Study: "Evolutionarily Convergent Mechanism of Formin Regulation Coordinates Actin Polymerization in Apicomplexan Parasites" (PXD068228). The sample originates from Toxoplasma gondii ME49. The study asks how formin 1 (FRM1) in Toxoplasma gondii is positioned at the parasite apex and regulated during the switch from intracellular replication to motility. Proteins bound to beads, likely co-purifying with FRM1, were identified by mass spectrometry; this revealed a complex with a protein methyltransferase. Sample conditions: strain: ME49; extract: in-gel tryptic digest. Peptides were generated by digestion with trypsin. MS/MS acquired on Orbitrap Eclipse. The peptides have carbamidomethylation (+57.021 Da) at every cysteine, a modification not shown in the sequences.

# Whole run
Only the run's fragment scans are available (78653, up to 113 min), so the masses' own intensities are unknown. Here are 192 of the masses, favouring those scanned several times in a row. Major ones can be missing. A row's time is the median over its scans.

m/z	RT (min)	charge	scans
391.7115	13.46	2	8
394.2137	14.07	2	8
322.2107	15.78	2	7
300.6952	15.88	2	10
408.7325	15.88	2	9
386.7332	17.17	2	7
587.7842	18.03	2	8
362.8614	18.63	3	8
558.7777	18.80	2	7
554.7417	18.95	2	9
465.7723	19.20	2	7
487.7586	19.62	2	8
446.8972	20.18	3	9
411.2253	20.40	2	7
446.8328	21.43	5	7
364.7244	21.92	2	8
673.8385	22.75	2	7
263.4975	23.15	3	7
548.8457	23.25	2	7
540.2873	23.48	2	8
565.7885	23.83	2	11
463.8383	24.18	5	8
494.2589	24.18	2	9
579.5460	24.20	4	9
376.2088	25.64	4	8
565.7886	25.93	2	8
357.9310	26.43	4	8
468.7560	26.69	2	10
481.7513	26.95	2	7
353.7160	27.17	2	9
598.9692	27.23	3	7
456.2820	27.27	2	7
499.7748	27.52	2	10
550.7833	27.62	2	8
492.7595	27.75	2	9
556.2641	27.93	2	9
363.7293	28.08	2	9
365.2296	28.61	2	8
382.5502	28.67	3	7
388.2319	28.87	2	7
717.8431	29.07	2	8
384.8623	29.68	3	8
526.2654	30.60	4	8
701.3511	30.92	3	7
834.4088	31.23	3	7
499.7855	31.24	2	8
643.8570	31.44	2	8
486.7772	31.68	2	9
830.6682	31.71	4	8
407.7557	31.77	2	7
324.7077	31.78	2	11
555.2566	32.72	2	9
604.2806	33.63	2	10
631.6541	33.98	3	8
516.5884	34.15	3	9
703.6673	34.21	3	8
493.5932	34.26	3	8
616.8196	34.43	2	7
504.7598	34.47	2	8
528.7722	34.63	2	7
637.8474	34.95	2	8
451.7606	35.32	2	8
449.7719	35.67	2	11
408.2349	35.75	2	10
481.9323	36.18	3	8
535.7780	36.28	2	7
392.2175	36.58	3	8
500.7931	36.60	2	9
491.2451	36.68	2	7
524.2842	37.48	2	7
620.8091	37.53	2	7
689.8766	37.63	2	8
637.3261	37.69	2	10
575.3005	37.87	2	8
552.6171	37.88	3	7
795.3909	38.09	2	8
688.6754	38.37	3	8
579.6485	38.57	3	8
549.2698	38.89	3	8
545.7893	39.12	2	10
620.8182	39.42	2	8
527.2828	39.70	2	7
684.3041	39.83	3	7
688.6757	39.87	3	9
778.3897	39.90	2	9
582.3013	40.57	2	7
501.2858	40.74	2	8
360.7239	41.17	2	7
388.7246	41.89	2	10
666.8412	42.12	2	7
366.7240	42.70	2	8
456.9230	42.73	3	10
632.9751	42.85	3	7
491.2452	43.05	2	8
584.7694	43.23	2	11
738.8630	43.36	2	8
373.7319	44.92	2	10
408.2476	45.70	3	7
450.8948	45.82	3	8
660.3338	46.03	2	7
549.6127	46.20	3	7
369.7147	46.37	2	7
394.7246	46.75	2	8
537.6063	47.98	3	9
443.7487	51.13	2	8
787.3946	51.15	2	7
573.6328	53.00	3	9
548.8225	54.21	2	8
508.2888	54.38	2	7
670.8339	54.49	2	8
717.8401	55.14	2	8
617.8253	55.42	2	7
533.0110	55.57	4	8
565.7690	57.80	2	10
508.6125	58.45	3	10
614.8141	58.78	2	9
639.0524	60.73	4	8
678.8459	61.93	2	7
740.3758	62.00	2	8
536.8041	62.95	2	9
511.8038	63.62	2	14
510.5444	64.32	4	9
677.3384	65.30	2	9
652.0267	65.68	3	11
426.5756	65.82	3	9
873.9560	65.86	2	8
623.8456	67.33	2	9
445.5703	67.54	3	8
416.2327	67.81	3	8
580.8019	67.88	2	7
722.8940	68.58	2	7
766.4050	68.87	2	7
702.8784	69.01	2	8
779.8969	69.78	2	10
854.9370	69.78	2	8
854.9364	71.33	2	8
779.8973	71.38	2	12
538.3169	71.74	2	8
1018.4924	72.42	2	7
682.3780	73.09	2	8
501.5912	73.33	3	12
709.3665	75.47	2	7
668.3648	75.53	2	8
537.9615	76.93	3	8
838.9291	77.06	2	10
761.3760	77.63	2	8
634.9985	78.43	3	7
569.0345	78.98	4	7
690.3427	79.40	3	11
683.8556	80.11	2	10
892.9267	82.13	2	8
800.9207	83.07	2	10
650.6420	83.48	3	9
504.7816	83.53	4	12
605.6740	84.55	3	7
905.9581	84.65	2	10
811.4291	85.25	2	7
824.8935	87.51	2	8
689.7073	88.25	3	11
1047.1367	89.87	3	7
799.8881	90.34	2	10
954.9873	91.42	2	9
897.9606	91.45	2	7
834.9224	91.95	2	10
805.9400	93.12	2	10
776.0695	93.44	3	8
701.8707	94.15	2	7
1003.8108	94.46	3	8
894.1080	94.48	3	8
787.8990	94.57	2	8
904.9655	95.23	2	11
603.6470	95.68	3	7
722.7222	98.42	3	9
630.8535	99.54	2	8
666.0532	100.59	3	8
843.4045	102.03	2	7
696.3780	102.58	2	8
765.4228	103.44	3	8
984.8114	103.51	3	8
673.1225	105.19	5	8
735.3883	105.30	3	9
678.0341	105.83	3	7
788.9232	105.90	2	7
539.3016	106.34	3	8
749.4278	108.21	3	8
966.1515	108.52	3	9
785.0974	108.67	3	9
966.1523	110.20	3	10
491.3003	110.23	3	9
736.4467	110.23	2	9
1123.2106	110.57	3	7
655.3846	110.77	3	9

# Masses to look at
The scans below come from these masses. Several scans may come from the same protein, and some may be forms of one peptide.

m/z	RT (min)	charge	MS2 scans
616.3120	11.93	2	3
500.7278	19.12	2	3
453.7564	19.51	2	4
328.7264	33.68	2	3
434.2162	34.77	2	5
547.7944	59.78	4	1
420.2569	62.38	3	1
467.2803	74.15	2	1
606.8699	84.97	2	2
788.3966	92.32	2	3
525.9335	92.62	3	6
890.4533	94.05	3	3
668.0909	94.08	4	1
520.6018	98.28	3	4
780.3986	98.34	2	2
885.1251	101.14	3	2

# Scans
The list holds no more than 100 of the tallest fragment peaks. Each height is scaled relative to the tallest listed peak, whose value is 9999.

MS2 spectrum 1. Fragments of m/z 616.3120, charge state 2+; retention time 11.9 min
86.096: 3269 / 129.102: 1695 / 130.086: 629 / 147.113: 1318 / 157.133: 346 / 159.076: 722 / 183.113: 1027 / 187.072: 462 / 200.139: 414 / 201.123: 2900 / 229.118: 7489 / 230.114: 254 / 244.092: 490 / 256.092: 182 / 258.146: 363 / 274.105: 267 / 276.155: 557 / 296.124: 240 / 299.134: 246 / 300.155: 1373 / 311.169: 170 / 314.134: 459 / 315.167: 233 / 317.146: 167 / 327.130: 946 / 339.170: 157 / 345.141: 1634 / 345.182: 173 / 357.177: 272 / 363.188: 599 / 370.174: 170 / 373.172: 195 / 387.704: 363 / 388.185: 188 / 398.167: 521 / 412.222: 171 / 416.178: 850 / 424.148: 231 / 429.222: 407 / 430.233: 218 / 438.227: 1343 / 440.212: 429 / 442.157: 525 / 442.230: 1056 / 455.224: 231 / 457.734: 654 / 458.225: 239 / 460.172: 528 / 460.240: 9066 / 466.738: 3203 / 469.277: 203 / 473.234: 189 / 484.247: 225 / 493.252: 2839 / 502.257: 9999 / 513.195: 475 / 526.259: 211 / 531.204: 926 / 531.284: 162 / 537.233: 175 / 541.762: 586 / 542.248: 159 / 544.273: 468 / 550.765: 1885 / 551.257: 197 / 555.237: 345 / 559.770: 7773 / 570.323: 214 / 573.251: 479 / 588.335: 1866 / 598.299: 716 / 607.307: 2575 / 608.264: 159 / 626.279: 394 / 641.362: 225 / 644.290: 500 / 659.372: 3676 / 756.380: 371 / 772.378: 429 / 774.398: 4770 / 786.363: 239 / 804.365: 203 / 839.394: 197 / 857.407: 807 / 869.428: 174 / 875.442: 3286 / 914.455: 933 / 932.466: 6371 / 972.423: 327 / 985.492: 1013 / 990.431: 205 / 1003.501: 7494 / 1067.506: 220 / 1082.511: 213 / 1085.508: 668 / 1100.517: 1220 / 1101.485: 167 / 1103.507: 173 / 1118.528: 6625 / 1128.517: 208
Annotation: L/I immonium at 86.096 | y1-H2O at 129.102 | y1-NH3 at 130.086 | y1 at 147.113 | internal GT at 159.076 | internal DA at 187.072 | internal AK at 200.139 | a2 at 201.123 | b2 at 229.118 | internal AGT at 230.114 | internal DAG at 244.092 | internal GTD-H2O at 256.092 | y2-H2O at 258.146 | internal GTD at 274.105 | y2 at 276.155 | internal PSE-H2O at 296.124 | b3 at 300.155 | internal PSE at 314.134 | internal DAK at 315.167 | b4-H2O at 339.170 | internal DAGT at 345.141 | b4 at 357.177 | y3 at 363.188 | y7++ at 387.704 | internal DAKP at 412.222 | y8-H2O++ at 429.222 | y8++ at 438.227 | b5-H2O at 440.212 | y4-H2O at 442.230 | y9-H2O++ at 457.734 | b5 at 458.225 | y4 at 460.240 | y9++ at 466.738 | y10-H2O++ at 493.252 | y10++ at 502.257 | y11-H2O++ at 550.765 | y11-NH3++ at 551.257 | b6-H2O at 555.237 | y11++ at 559.770 | y5-H2O at 570.323 | b6 at 573.251 | y5 at 588.335 | parent-H2O++ at 607.307 | b7-H2O at 626.279 | y6-H2O at 641.362 | b7 at 644.290 | y6 at 659.372 | b8 at 772.378 | y7 at 774.398 | y8 at 875.442 | y9-H2O at 914.455 | y9 at 932.466 | y10-H2O at 985.492 | y10 at 1003.501 | b11-H2O at 1067.506 | b11 at 1085.508 | y11-H2O at 1100.517 | y11 at 1118.528
Leading candidate: IDAGTDAKPSEK [very high]

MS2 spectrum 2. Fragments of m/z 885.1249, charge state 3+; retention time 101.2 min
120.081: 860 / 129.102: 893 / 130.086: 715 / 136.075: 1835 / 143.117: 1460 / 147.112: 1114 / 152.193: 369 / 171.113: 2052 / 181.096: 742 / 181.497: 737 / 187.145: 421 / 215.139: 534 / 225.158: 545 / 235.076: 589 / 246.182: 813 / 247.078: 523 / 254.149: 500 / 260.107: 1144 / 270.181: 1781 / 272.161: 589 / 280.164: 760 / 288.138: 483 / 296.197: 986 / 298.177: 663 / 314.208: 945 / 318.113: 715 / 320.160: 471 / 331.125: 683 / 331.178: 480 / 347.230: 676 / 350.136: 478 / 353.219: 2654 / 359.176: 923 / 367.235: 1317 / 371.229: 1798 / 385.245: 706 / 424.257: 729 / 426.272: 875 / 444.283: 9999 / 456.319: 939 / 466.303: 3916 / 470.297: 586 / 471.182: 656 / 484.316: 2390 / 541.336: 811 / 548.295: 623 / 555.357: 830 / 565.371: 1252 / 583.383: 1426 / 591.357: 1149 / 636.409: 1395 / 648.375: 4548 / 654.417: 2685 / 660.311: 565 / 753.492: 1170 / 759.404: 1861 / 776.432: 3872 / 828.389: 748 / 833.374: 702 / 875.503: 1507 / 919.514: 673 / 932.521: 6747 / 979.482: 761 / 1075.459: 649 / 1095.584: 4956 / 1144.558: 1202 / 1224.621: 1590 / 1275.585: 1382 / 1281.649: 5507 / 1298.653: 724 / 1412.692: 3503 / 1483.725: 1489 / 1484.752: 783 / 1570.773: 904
Annotation: F immonium at 120.081 | y1-H2O at 129.102 | y1-NH3 at 130.086 | Y immonium at 136.075 | a2 at 143.117 | y1 at 147.112 | b2 at 171.113 | internal TL-CO at 187.145 | internal TL at 215.139 | y2 at 246.182 | internal AMG at 260.107 | b3 at 270.181 | internal PTV-H2O at 280.164 | internal IVT-H2O at 296.197 | internal PTV at 298.177 | internal IVT at 314.208 | internal MGE at 318.113 | internal YGV at 320.160 | internal SDQ at 331.125 | y3 at 347.230 | internal GEY at 350.136 | b4-H2O at 353.219 | b4 at 371.229 | internal TLVA at 385.245 | y4-H2O at 426.272 | y4 at 444.283 | a5 at 456.319 | b5-H2O at 466.303 | b5 at 484.316 | y10++ at 548.295 | b6-H2O at 565.371 | b6 at 583.383 | y5 at 591.357 | b7-H2O at 636.409 | y6 at 648.375 | b7 at 654.417 | b8 at 753.492 | y7-NH3 at 759.404 | y7 at 776.432 | y8 at 875.503 | y9 at 932.521 | y10 at 1095.584 | y11 at 1224.621 | y12 at 1281.649 | y13 at 1412.692 | y14 at 1483.725 | y15 at 1570.773
Leading candidate: GIVTLVAVSDQSAMGEYGVQGFPTVK [very high]

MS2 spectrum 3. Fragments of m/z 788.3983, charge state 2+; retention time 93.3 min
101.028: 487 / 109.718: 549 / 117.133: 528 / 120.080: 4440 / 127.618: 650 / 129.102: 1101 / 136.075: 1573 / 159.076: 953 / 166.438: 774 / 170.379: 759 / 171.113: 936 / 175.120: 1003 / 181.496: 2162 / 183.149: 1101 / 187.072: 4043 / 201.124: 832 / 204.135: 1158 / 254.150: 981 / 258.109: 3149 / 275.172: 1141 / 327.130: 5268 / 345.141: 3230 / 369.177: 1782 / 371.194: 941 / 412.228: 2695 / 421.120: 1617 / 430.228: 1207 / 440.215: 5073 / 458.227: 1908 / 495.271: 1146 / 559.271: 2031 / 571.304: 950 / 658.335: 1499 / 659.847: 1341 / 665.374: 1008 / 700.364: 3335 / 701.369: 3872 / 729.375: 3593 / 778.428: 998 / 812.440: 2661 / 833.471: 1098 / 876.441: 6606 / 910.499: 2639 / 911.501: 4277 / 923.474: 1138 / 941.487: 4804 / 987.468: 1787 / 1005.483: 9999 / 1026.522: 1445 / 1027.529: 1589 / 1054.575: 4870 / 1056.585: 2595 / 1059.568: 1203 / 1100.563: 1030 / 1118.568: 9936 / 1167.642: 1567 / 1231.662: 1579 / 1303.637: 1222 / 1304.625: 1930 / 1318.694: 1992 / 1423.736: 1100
Annotation: F immonium at 120.080 | y1-H2O at 129.102 | a2 at 159.076 | internal AV at 171.113 | b2 at 187.072 | internal SL at 201.124 | y2 at 204.135 | b3 at 258.109 | y3 at 275.172 | b4-H2O at 327.130 | b4 at 345.141 | y4 at 412.228 | a5 at 430.228 | b5-H2O at 440.215 | b5 at 458.227 | y5-CH4SO at 495.271 | y5 at 559.271 | y6 at 658.335 | y12++ at 659.847 | y7-CH4SO at 665.374 | y7 at 729.375 | y8-CH4SO at 812.440 | y8 at 876.441 | y9-CH4SO at 941.487 | y9-H2O at 987.468 | y9 at 1005.483 | y10-CH4SO at 1054.575 | y10-H2O at 1100.563 | y10 at 1118.568 | y11 at 1231.662 | y12 at 1318.694
Leading candidate: DAASLIEFAVM(ox)HAGK [very high]

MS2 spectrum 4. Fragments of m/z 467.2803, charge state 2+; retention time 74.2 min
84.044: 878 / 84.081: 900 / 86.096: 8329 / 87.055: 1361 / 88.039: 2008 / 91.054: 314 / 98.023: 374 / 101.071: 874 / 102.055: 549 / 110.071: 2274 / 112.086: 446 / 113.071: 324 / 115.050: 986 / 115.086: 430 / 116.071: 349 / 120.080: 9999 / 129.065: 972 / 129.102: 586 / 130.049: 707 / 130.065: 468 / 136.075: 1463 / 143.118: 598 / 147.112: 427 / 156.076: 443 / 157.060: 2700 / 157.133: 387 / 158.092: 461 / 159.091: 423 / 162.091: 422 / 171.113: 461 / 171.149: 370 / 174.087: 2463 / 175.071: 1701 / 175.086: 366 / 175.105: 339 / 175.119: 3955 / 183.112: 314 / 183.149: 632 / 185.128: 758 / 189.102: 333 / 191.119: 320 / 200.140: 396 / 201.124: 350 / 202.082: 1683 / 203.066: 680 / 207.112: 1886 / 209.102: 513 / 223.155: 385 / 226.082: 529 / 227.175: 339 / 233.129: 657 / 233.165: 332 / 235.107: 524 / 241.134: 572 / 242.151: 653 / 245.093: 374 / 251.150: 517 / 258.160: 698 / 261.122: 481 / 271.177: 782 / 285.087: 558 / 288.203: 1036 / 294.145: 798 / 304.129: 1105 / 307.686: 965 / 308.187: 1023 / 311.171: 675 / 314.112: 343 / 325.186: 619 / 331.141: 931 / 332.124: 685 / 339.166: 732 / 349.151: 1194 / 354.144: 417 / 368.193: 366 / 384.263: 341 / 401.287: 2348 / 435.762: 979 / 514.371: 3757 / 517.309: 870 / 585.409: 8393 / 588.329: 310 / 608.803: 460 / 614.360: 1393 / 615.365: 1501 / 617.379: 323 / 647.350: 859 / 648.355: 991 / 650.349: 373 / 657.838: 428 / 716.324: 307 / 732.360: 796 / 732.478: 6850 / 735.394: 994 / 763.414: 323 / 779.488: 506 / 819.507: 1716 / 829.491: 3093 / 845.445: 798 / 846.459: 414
Annotation: L/I immonium at 86.096 | a1 at 87.055 | R-NH3 immonium at 112.086 | F immonium at 120.080 | internal AL-CO at 157.133 | y1-NH3 at 158.092 | a2 at 174.087 | y1 at 175.119 | internal AL at 185.128 | b2 at 202.082 | internal SF-CO at 207.112 | internal LL at 227.175 | internal SF at 235.107 | y2-NH3 at 271.177 | y2 at 288.203 | b3-H2O at 331.141 | b3-NH3 at 332.124 | b3 at 349.151 | y3-NH3 at 384.263 | y3 at 401.287 | y4 at 514.371 | y5 at 585.409 | y6 at 732.478 | y7 at 819.507
Leading candidate: NSFALLLR [very high]

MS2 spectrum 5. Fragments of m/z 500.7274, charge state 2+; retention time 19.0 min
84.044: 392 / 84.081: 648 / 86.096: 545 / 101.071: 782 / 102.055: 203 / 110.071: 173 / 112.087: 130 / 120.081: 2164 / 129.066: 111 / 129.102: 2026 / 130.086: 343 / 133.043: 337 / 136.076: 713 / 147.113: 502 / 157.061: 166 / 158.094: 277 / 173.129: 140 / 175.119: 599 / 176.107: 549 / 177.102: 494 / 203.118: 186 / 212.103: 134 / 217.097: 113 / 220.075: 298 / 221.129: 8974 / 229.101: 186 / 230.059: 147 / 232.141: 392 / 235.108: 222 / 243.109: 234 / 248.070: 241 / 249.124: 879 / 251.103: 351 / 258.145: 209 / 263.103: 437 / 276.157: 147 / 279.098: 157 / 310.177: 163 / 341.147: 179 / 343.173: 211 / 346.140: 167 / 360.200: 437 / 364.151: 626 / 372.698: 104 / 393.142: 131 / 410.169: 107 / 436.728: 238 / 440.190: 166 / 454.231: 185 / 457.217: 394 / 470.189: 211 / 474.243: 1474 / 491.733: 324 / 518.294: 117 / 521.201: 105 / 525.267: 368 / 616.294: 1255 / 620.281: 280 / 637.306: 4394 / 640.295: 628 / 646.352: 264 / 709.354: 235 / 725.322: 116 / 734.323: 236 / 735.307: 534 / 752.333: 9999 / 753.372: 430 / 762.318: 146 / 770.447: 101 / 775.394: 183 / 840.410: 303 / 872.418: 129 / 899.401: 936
Annotation: Q-NH3 immonium at 84.044 | Q immonium at 101.071 | R-NH3 immonium at 112.087 | F immonium at 120.081 | Y immonium at 136.076 | y1-NH3 at 158.094 | y1 at 175.119 | a2 at 221.129 | y2 at 232.141 | internal FD-CO at 235.108 | internal NQ at 243.109 | b2 at 249.124 | internal DY-CO at 251.103 | internal FD at 263.103 | internal DY at 279.098 | y3-NH3 at 343.173 | b3-H2O at 346.140 | y3 at 360.200 | b3 at 364.151 | internal DYN at 393.142 | y4-NH3 at 457.217 | y4 at 474.243 | internal DYNQ at 521.201 | y5-NH3 at 620.281 | y5 at 637.306 | y6-H2O at 734.323 | y6-NH3 at 735.307 | y6 at 752.333 | y7 at 899.401
Leading candidate: TFDYNQGR [very high]

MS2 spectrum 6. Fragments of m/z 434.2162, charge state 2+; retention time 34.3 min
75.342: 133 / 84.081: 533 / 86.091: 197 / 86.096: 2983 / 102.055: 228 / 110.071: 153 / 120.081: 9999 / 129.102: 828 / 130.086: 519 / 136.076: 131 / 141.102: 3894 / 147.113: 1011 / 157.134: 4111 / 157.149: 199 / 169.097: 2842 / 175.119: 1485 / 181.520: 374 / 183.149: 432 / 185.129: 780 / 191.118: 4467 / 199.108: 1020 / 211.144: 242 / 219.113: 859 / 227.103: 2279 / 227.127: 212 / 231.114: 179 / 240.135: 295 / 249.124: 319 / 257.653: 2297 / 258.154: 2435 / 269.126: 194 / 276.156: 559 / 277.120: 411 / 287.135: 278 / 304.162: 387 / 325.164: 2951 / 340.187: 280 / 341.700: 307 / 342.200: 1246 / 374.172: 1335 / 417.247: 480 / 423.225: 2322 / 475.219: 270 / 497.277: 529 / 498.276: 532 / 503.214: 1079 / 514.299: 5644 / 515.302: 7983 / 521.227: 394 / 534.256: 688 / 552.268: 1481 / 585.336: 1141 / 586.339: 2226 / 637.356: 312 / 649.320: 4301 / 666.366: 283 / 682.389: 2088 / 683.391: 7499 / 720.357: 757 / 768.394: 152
Annotation: K-NH3 immonium at 84.081 | E immonium at 102.055 | F immonium at 120.081 | y1-H2O at 129.102 | y1-NH3 at 130.086 | y1 at 147.113 | a2 at 191.118 | b2 at 219.113 | y2 at 276.156 | y5++ at 325.164 | internal PEF at 374.172 | y3 at 423.225 | internal PEFE at 503.214 | y4-H2O at 534.256 | y4 at 552.268 | y5 at 649.320 | y6 at 720.357
Leading candidate: FAPEFEK [very high]

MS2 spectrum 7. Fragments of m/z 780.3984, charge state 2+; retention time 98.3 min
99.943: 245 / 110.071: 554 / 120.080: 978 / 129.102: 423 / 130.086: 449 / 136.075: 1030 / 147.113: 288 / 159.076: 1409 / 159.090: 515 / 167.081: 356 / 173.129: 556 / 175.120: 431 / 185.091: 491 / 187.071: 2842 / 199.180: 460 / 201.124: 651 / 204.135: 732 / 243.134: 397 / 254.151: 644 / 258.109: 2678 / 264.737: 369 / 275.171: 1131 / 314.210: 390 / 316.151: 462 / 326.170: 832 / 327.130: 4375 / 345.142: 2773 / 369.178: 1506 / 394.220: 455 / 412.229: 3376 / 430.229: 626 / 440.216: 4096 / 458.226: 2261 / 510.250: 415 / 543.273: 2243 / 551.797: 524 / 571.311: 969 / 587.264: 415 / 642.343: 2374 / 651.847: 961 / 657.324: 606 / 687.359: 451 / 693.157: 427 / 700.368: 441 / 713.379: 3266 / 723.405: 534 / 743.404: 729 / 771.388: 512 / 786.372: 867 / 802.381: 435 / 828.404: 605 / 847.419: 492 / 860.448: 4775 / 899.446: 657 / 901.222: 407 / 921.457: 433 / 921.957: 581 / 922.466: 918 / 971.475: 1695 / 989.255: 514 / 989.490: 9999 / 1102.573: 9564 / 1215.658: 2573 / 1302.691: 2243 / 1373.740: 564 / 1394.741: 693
Relative to scan 3, this peptide measures about 16.00 Da lighter. The peaks in common include that scan's b2, b3, b4, b5, y2, y3 and y4. Moved by the same mass: that scan's y5 to 543.273, y6 to 642.343, y7 to 713.379, y8 to 860.448, y9 to 989.490.
Annotation: H immonium at 110.071 | F immonium at 120.080 | y1-H2O at 129.102 | y1-NH3 at 130.086 | y1 at 147.113 | a2 at 159.076 | internal SL-CO at 173.129 | b2 at 187.071 | internal SL at 201.124 | y2 at 204.135 | internal IE at 243.134 | b3 at 258.109 | y3 at 275.171 | internal SLI at 314.210 | b4-H2O at 327.130 | b4 at 345.142 | y4-H2O at 394.220 | y4 at 412.229 | a5 at 430.229 | b5-H2O at 440.216 | b5 at 458.226 | y5 at 543.273 | b6 at 571.311 | y6 at 642.343 | y12++ at 651.847 | y7 at 713.379 | parent-H2O++ at 771.388 | b8 at 847.419 | y8 at 860.448 | y9-H2O at 971.475 | y9 at 989.490 | y10 at 1102.573 | y11 at 1215.658 | y12 at 1302.691 | y13 at 1373.740
Leading candidate: DAASLIEFAVMHAGK [very high]

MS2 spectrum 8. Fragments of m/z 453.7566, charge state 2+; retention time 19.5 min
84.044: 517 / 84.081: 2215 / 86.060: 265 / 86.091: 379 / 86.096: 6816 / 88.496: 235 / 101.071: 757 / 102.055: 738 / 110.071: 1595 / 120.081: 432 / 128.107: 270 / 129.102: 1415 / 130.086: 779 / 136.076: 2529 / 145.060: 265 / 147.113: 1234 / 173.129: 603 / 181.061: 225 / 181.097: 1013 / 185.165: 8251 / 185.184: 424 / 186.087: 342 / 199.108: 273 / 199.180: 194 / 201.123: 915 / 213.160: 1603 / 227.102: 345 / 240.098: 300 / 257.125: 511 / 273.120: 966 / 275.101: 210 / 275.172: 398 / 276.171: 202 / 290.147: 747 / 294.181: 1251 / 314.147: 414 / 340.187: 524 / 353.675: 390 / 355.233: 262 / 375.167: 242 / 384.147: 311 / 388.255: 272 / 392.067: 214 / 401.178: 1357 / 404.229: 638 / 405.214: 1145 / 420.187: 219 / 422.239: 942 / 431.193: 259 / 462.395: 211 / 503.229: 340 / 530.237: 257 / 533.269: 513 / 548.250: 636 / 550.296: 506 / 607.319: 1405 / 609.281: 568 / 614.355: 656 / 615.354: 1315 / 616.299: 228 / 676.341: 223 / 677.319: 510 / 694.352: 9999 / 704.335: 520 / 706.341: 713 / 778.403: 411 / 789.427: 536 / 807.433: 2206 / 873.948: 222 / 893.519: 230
Annotation: Q-NH3 immonium at 84.044 | K-NH3 immonium at 84.081 | L/I immonium at 86.096 | Q immonium at 101.071 | F immonium at 120.081 | y1-H2O at 129.102 | y1-NH3 at 130.086 | internal SG at 145.060 | y1 at 147.113 | internal LS-CO at 173.129 | a2 at 185.165 | internal GQ at 186.087 | internal LS at 201.123 | b2 at 213.160 | internal QQ at 257.125 | internal SGQ at 273.120 | y2-H2O at 276.171 | y2 at 294.181 | internal GQQ at 314.147 | internal SGQQ at 401.178 | y3-H2O at 404.229 | y3-NH3 at 405.214 | y3 at 422.239 | y4-NH3 at 533.269 | y4 at 550.296 | y5 at 607.319 | y6-H2O at 676.341 | y6-NH3 at 677.319 | y6 at 694.352 | y7-H2O at 789.427 | y7 at 807.433
Leading candidate: VLSGQQFK [very high]

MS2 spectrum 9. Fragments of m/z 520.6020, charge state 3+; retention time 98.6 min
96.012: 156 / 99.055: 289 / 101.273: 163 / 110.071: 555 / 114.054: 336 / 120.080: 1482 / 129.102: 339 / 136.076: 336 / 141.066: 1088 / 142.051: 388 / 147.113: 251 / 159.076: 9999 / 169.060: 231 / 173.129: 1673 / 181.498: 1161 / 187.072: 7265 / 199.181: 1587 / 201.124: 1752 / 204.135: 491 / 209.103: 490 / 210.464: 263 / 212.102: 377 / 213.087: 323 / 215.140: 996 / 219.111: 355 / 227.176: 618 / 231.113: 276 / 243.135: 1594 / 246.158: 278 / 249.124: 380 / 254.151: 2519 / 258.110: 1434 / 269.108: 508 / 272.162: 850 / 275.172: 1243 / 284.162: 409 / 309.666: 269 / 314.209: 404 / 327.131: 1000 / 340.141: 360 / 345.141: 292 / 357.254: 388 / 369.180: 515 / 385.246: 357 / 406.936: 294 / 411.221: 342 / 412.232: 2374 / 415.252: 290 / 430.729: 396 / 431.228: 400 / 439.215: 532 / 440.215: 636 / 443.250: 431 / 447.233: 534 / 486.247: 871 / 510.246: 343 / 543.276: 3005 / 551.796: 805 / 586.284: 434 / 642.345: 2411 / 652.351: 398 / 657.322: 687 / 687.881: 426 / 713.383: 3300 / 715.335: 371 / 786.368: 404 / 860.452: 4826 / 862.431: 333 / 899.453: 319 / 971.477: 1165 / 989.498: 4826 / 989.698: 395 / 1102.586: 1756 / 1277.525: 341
The same neutral mass as scan 7, in a different charge state and at about the same time. The peaks in common include scan 7's y3, y4, y5, y6, y7, y8, y9 and y10.
Annotation: H immonium at 110.071 | F immonium at 120.080 | y1-H2O at 129.102 | y1 at 147.113 | a2 at 159.076 | b2-H2O at 169.060 | internal SL-CO at 173.129 | b2 at 187.072 | internal LI-CO at 199.181 | internal SL at 201.124 | y2 at 204.135 | internal HA at 209.103 | internal IE-CO at 215.140 | internal LI at 227.176 | internal IE at 243.135 | internal ASL-H2O at 254.151 | b3 at 258.110 | internal MH at 269.108 | internal ASL at 272.162 | y3 at 275.172 | internal SLI at 314.209 | b4-H2O at 327.131 | b4 at 345.141 | internal ASLI at 385.246 | y4 at 412.232 | y8++ at 430.729 | y8++ isotope at 431.228 | internal AVMH at 439.215 | b5-H2O at 440.215 | internal SLIE at 443.250 | y9-H2O++ at 486.247 | y5 at 543.276 | y10++ at 551.796 | y6 at 642.345 | y7 at 713.383 | y8 at 860.452 | y9-H2O at 971.477 | y9 at 989.498 | y10 at 1102.586
Leading candidate: DAASLIEFAVMHAGK [very high]

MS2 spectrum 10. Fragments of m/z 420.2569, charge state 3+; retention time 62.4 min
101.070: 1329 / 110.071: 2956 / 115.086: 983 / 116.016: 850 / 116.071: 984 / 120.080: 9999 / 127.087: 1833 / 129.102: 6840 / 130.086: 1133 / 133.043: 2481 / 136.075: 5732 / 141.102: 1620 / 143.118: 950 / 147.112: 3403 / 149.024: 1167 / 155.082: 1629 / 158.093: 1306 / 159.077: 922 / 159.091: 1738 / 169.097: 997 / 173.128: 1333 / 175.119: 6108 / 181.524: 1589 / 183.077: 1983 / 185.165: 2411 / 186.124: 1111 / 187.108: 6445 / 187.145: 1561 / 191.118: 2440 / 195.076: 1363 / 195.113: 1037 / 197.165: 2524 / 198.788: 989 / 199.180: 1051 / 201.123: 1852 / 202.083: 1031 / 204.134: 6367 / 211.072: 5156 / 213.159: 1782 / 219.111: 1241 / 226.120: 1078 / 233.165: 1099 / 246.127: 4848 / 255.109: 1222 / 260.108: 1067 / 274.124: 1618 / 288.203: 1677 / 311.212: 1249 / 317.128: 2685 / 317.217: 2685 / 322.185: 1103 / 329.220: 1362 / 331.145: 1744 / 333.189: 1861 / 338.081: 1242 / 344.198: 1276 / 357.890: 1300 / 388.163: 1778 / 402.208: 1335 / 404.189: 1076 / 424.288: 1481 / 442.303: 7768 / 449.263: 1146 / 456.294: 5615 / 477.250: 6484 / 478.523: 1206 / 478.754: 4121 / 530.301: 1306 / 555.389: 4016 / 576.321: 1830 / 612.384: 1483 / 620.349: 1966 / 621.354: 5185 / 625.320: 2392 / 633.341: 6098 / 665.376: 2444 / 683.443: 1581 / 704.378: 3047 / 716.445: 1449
Annotation: y1-H2O at 129.102 | y1-NH3 at 130.086 | C(cam) immonium at 133.043 | y1 at 147.112 | y2-H2O at 186.124 | y2-NH3 at 187.108 | y2 at 204.134 | b3-H2O at 311.212 | internal GVC at 317.128 | y3 at 317.217 | b3 at 329.220 | internal CIG at 331.145 | internal AGVC at 388.163 | b4-H2O at 424.288 | b4 at 442.303 | y4 at 477.250 | b5 at 555.389 | y5 at 576.321 | y6 at 633.341 | b7 at 683.443 | y7 at 704.378
Leading candidate: KSLLLAGVCIGK [very high]

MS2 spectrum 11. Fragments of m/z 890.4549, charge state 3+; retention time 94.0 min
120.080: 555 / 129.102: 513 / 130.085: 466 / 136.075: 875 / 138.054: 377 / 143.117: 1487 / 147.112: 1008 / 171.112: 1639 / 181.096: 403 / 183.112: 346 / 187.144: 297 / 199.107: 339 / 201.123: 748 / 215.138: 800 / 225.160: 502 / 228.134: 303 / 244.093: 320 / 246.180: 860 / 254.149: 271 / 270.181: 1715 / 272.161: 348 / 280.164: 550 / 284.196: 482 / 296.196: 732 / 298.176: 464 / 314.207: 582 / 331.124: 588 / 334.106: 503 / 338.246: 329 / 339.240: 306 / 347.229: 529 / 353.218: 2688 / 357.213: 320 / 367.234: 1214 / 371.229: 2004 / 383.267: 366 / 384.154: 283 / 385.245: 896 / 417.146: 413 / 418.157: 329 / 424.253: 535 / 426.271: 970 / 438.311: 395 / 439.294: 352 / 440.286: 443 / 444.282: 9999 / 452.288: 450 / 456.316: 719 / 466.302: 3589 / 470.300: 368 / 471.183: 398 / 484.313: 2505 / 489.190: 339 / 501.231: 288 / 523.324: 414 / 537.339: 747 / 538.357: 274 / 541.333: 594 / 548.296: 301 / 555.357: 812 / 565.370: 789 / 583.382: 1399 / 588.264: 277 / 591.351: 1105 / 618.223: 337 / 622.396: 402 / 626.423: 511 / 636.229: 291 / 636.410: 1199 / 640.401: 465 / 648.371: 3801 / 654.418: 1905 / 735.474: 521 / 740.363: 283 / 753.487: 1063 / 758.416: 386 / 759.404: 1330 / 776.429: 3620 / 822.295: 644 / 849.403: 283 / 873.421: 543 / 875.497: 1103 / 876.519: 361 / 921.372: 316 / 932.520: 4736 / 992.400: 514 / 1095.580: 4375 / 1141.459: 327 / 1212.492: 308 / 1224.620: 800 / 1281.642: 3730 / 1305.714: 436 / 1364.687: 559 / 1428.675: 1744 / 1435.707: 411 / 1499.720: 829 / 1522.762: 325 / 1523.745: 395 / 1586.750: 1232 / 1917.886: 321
Against scan 2, the neutral mass is about 15.99 Da heavier. The peaks in common include that scan's y6, y7, y8, y9, y10, y10++, y11 and y12. Shifted by that mass: scan 2's y13 to 1428.675, y14 to 1499.720, y15 to 1586.750.
Annotation: F immonium at 120.080 | y1-H2O at 129.102 | y1-NH3 at 130.085 | Y immonium at 136.075 | a2 at 143.117 | y1 at 147.112 | b2 at 171.112 | internal PT-H2O at 181.096 | internal VT-H2O at 183.112 | internal TL-CO at 187.144 | internal PT at 199.107 | internal VT at 201.123 | internal TL at 215.138 | internal VQ at 228.134 | internal DQ at 244.093 | y2 at 246.180 | b3 at 270.181 | internal PTV-H2O at 280.164 | internal LVA at 284.196 | internal IVT-H2O at 296.196 | internal PTV at 298.176 | internal IVT at 314.207 | internal SDQ at 331.124 | internal M(ox)GE at 334.106 | y3 at 347.229 | b4-H2O at 353.218 | internal VAVS at 357.213 | b4 at 371.229 | internal LVAV at 383.267 | internal TLVA at 385.245 | internal SDQS at 418.157 | y4-H2O at 426.271 | y4 at 444.282 | a5 at 456.316 | b5-H2O at 466.302 | b5 at 484.313 | y10++ at 548.296 | b6-H2O at 565.370 | b6 at 583.382 | y5 at 591.351 | a7 at 626.423 | b7-H2O at 636.410 | y6 at 648.371 | b7 at 654.418 | b8-H2O at 735.474 | b8 at 753.487 | y7-H2O at 758.416 | y7-NH3 at 759.404 | y7 at 776.429 | y16-NH3++ at 849.403 | y8 at 875.497 | y9 at 932.520 | y10 at 1095.580 | y11 at 1224.620 | y12 at 1281.642 | y13-CH4SO at 1364.687 | y13 at 1428.675 | y14 at 1499.720 | y15-CH4SO at 1522.762 | y15 at 1586.750
Leading candidate: GIVTLVAVSDQSAM(ox)GEYGVQGFPTVK [very high]

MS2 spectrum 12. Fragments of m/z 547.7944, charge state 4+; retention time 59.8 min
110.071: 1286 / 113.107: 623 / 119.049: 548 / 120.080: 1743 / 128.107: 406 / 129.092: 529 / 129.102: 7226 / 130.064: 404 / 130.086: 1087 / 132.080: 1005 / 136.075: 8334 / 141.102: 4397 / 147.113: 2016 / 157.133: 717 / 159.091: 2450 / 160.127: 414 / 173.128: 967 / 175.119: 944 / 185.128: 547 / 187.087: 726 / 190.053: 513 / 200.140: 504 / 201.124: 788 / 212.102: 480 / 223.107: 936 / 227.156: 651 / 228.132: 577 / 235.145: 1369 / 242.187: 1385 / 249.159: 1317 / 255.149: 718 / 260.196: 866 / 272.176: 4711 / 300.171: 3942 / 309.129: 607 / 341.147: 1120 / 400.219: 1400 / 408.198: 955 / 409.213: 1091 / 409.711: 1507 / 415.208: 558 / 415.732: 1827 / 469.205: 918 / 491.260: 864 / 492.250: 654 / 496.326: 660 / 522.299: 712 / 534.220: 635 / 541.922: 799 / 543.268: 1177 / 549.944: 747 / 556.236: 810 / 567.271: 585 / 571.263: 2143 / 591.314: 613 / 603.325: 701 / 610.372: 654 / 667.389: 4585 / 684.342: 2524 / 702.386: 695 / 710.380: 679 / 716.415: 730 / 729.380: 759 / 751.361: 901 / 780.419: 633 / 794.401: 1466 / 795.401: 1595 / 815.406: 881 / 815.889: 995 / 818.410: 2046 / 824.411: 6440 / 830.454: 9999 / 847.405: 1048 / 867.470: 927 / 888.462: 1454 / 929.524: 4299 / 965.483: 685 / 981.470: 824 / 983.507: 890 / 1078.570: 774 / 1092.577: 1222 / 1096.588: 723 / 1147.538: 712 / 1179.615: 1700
Annotation: H immonium at 110.071 | y1-H2O at 129.102 | y1-NH3 at 130.086 | Y immonium at 136.075 | y1 at 147.113 | W immonium at 159.091 | internal PGG at 212.102 | y2-H2O at 242.187 | y2 at 260.196 | a2 at 272.176 | b2 at 300.171 | internal GNH at 309.129 | internal PGGE at 341.147 | internal GNHV at 408.198 | y7++ at 415.732 | internal PGGEQ at 469.205 | y4 at 496.326 | y15+++ at 549.944 | internal PGGEQS at 556.236 | y5 at 610.372 | y6 at 667.389 | y15-H2O++ at 815.406 | y15-NH3++ at 815.889 | y15++ at 824.411 | y7 at 830.454 | y16++ at 888.462 | y8 at 929.524 | b10-H2O at 1078.570 | y9 at 1092.577 | b10 at 1096.588 | y10 at 1179.615
Leading candidate: IWLKPGGEQSYVYGNHVIK [very high]

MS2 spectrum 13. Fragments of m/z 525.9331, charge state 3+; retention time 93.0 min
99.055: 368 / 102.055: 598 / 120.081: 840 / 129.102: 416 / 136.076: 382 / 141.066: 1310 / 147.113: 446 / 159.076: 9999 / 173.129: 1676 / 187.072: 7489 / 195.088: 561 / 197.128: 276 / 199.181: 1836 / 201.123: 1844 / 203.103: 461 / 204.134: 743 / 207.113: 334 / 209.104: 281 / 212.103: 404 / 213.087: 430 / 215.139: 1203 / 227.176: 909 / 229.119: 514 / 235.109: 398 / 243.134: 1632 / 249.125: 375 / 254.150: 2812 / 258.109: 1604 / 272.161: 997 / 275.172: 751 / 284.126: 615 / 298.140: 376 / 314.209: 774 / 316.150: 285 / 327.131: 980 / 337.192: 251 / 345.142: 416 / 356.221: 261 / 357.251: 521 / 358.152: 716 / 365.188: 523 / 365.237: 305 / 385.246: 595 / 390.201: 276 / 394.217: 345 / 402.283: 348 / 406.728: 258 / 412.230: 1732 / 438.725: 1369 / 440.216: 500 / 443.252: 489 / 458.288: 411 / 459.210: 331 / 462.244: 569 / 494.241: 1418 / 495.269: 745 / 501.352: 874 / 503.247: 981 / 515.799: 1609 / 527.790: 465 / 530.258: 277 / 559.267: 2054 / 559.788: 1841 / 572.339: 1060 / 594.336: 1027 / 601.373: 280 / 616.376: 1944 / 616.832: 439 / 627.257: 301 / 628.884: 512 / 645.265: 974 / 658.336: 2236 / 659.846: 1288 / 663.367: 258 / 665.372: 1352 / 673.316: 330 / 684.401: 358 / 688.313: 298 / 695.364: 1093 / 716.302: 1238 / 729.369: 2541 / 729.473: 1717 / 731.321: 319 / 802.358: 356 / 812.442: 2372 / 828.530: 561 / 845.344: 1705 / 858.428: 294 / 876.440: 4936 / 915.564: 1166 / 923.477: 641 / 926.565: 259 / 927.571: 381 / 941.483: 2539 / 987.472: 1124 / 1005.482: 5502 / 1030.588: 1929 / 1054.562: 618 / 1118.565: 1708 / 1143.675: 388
The same neutral mass as scan 3, at another charge and at about the same time. Recurring here: scan 3's y4, y5, y6, y7, y8, y9, y10 and y12++.
Annotation: E immonium at 102.055 | F immonium at 120.081 | y1-H2O at 129.102 | y1 at 147.113 | a2 at 159.076 | internal SL-CO at 173.129 | b2 at 187.072 | internal LI-CO at 199.181 | internal SL at 201.123 | y2 at 204.134 | internal HA at 209.104 | internal IE-CO at 215.139 | internal LI at 227.176 | internal IE at 243.134 | internal ASL-H2O at 254.150 | b3 at 258.109 | internal ASL at 272.161 | y3 at 275.172 | internal SLI at 314.209 | b4-H2O at 327.131 | b4 at 345.142 | internal LIE at 356.221 | y7++ at 365.188 | internal ASLI at 385.246 | internal IEF at 390.201 | y4 at 412.230 | y8++ at 438.725 | b5-H2O at 440.216 | internal SLIE at 443.252 | y9-H2O++ at 494.241 | y5-CH4SO at 495.269 | y9++ at 503.247 | y10-CH4SO++ at 527.790 | y5 at 559.267 | y10++ at 559.788 | y6-CH4SO at 594.336 | y6 at 658.336 | y12++ at 659.846 | y13-CH4SO++ at 663.367 | y7-CH4SO at 665.372 | y13++ at 695.364 | y7 at 729.369 | y8-CH4SO at 812.442 | y8 at 876.440 | y9-CH4SO at 941.483 | y9-H2O at 987.472 | y9 at 1005.482 | y10-CH4SO at 1054.562 | y10 at 1118.565
Leading candidate: DAASLIEFAVM(ox)HAGK [very high]
Probably co-isolated: GHYTEGAELIDSVLDVVRK (4+, m/z 526.03): b2 at 195.088 | b3 at 358.152 | y3 at 402.283 | y4 at 501.352 | y5 at 616.376 | b6 at 645.265 | b7 at 716.302 | y7 at 828.530 | b8 at 845.344 | y8 at 915.564 | y9 at 1030.588 | y10 at 1143.675

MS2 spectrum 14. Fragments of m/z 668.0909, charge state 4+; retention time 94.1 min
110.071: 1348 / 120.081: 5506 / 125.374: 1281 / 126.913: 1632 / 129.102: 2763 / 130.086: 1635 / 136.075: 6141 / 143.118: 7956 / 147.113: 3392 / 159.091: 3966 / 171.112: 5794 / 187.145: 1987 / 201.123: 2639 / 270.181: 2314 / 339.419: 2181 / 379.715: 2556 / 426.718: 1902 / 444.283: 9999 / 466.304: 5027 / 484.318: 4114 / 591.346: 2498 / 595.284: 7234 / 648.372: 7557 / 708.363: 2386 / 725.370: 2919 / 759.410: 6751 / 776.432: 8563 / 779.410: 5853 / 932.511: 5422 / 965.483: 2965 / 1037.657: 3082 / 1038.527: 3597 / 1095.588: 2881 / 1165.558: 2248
The same neutral mass as scan 11, at another charge and at about the same time. Recurring here: scan 11's b5, y1, y4, y5, y6, y7, y9 and y10.
Annotation: F immonium at 120.081 | y1-H2O at 129.102 | y1-NH3 at 130.086 | Y immonium at 136.075 | a2 at 143.118 | y1 at 147.113 | b2 at 171.112 | internal VT at 201.123 | b3 at 270.181 | y7-H2O++ at 379.715 | y4 at 444.283 | b5-H2O at 466.304 | b5 at 484.318 | y5 at 591.346 | y6 at 648.372 | y7-NH3 at 759.410 | y7 at 776.432 | y9 at 932.511 | y10 at 1095.588
Leading candidate: GIVTLVAVSDQSAM(ox)GEYGVQGFPTVK [high]
Probably co-isolated: LPM(ox)APQALAEWAIYEQR (3+, m/z 668.34): y4 at 595.284 | y5 at 708.363 | b7 at 725.370 | y6 at 779.410 | y7 at 965.483 | b10 at 1038.527 | y9 at 1165.558

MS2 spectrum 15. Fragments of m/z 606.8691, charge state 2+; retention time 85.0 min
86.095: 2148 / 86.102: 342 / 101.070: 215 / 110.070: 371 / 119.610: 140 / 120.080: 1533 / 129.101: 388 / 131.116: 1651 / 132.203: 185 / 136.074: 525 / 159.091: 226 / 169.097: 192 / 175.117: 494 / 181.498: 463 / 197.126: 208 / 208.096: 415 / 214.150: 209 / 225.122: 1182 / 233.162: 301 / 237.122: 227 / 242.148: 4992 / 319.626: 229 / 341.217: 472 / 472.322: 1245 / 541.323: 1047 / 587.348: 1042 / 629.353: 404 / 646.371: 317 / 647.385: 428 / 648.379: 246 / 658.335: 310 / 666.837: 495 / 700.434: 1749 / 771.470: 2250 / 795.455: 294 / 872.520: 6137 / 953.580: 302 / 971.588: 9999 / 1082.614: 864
Annotation: L/I immonium at 86.095 | Q immonium at 101.070 | y1 at 175.117 | b2-NH3 at 225.122 | b2 at 242.148 | b3 at 341.217 | y4 at 472.322 | y10-H2O++ at 541.323 | y5 at 587.348 | y6 at 700.434 | y7 at 771.470 | y8 at 872.520 | y9-H2O at 953.580 | y9 at 971.588 | y10-NH3 at 1082.614
Leading candidate: LQVTALDLIAR [very high]

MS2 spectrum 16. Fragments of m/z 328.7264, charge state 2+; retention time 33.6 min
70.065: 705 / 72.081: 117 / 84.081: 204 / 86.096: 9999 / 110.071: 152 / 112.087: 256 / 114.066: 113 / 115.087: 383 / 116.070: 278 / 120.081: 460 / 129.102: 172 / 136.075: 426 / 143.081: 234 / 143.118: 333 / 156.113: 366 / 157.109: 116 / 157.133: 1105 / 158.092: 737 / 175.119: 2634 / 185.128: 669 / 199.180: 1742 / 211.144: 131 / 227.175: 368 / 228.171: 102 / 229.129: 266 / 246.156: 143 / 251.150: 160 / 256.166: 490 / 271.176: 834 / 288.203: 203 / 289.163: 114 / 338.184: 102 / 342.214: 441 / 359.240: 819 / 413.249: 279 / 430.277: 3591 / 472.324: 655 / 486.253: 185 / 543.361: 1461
Annotation: no assignments
Leading candidate: no peptide assigned

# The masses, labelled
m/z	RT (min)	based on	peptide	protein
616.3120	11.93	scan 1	IDAGTDAKPSEK	protein disulfide-isomerase (S8G9U7)
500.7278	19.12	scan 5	TFDYNQGR	protein disulfide-isomerase (S8G9U7)
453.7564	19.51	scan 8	VLSGQQFK	protein disulfide-isomerase (S8G9U7)
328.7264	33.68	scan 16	not assigned	-
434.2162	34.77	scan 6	FAPEFEK	protein disulfide-isomerase (S8G9U7)
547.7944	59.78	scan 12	IWLKPGGEQSYVYGNHVIK	60S ribosome subunit biogenesis protein NIP7 homolog (A0A125YWY7)
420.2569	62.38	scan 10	KSLLLAGVCIGK	60S ribosome subunit biogenesis protein NIP7 homolog (A0A125YWY7)
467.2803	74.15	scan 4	NSFALLLR	Uncharacterized protein (S8EW85)
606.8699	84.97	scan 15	LQVTALDLIAR	60S ribosome subunit biogenesis protein NIP7 homolog (A0A125YWY7)
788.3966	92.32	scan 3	DAASLIEFAVM(ox)HAGK	protein disulfide-isomerase (S8G9U7)
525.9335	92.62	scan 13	DAASLIEFAVM(ox)HAGK	protein disulfide-isomerase (S8G9U7)
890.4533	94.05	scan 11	GIVTLVAVSDQSAM(ox)GEYGVQGFPTVK	protein disulfide-isomerase (S8G9U7)
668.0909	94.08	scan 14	GIVTLVAVSDQSAM(ox)GEYGVQGFPTVK	protein disulfide-isomerase (S8G9U7)
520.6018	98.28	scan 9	DAASLIEFAVMHAGK	protein disulfide-isomerase (S8G9U7)
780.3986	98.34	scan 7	DAASLIEFAVMHAGK	protein disulfide-isomerase (S8G9U7)
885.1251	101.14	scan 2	GIVTLVAVSDQSAMGEYGVQGFPTVK	protein disulfide-isomerase (S8G9U7)

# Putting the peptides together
- Scans 1, 2, 3, 5, 6, 7, 8, 9, 11, 13 and 14: 6 peptides of protein disulfide-isomerase (TGME49_249270, S8G9U7). These scans cover residues 154-161, 186-192, 199-224, 236-258 and 268-279 of its 547 residues.
- Scans 10, 12 and 15: 3 peptides of 60S ribosome subunit biogenesis protein NIP7 homolog (TGME49_271280, A0A125YWY7). These scans cover residues 61-72, 81-91 and 97-115 of its 181 residues.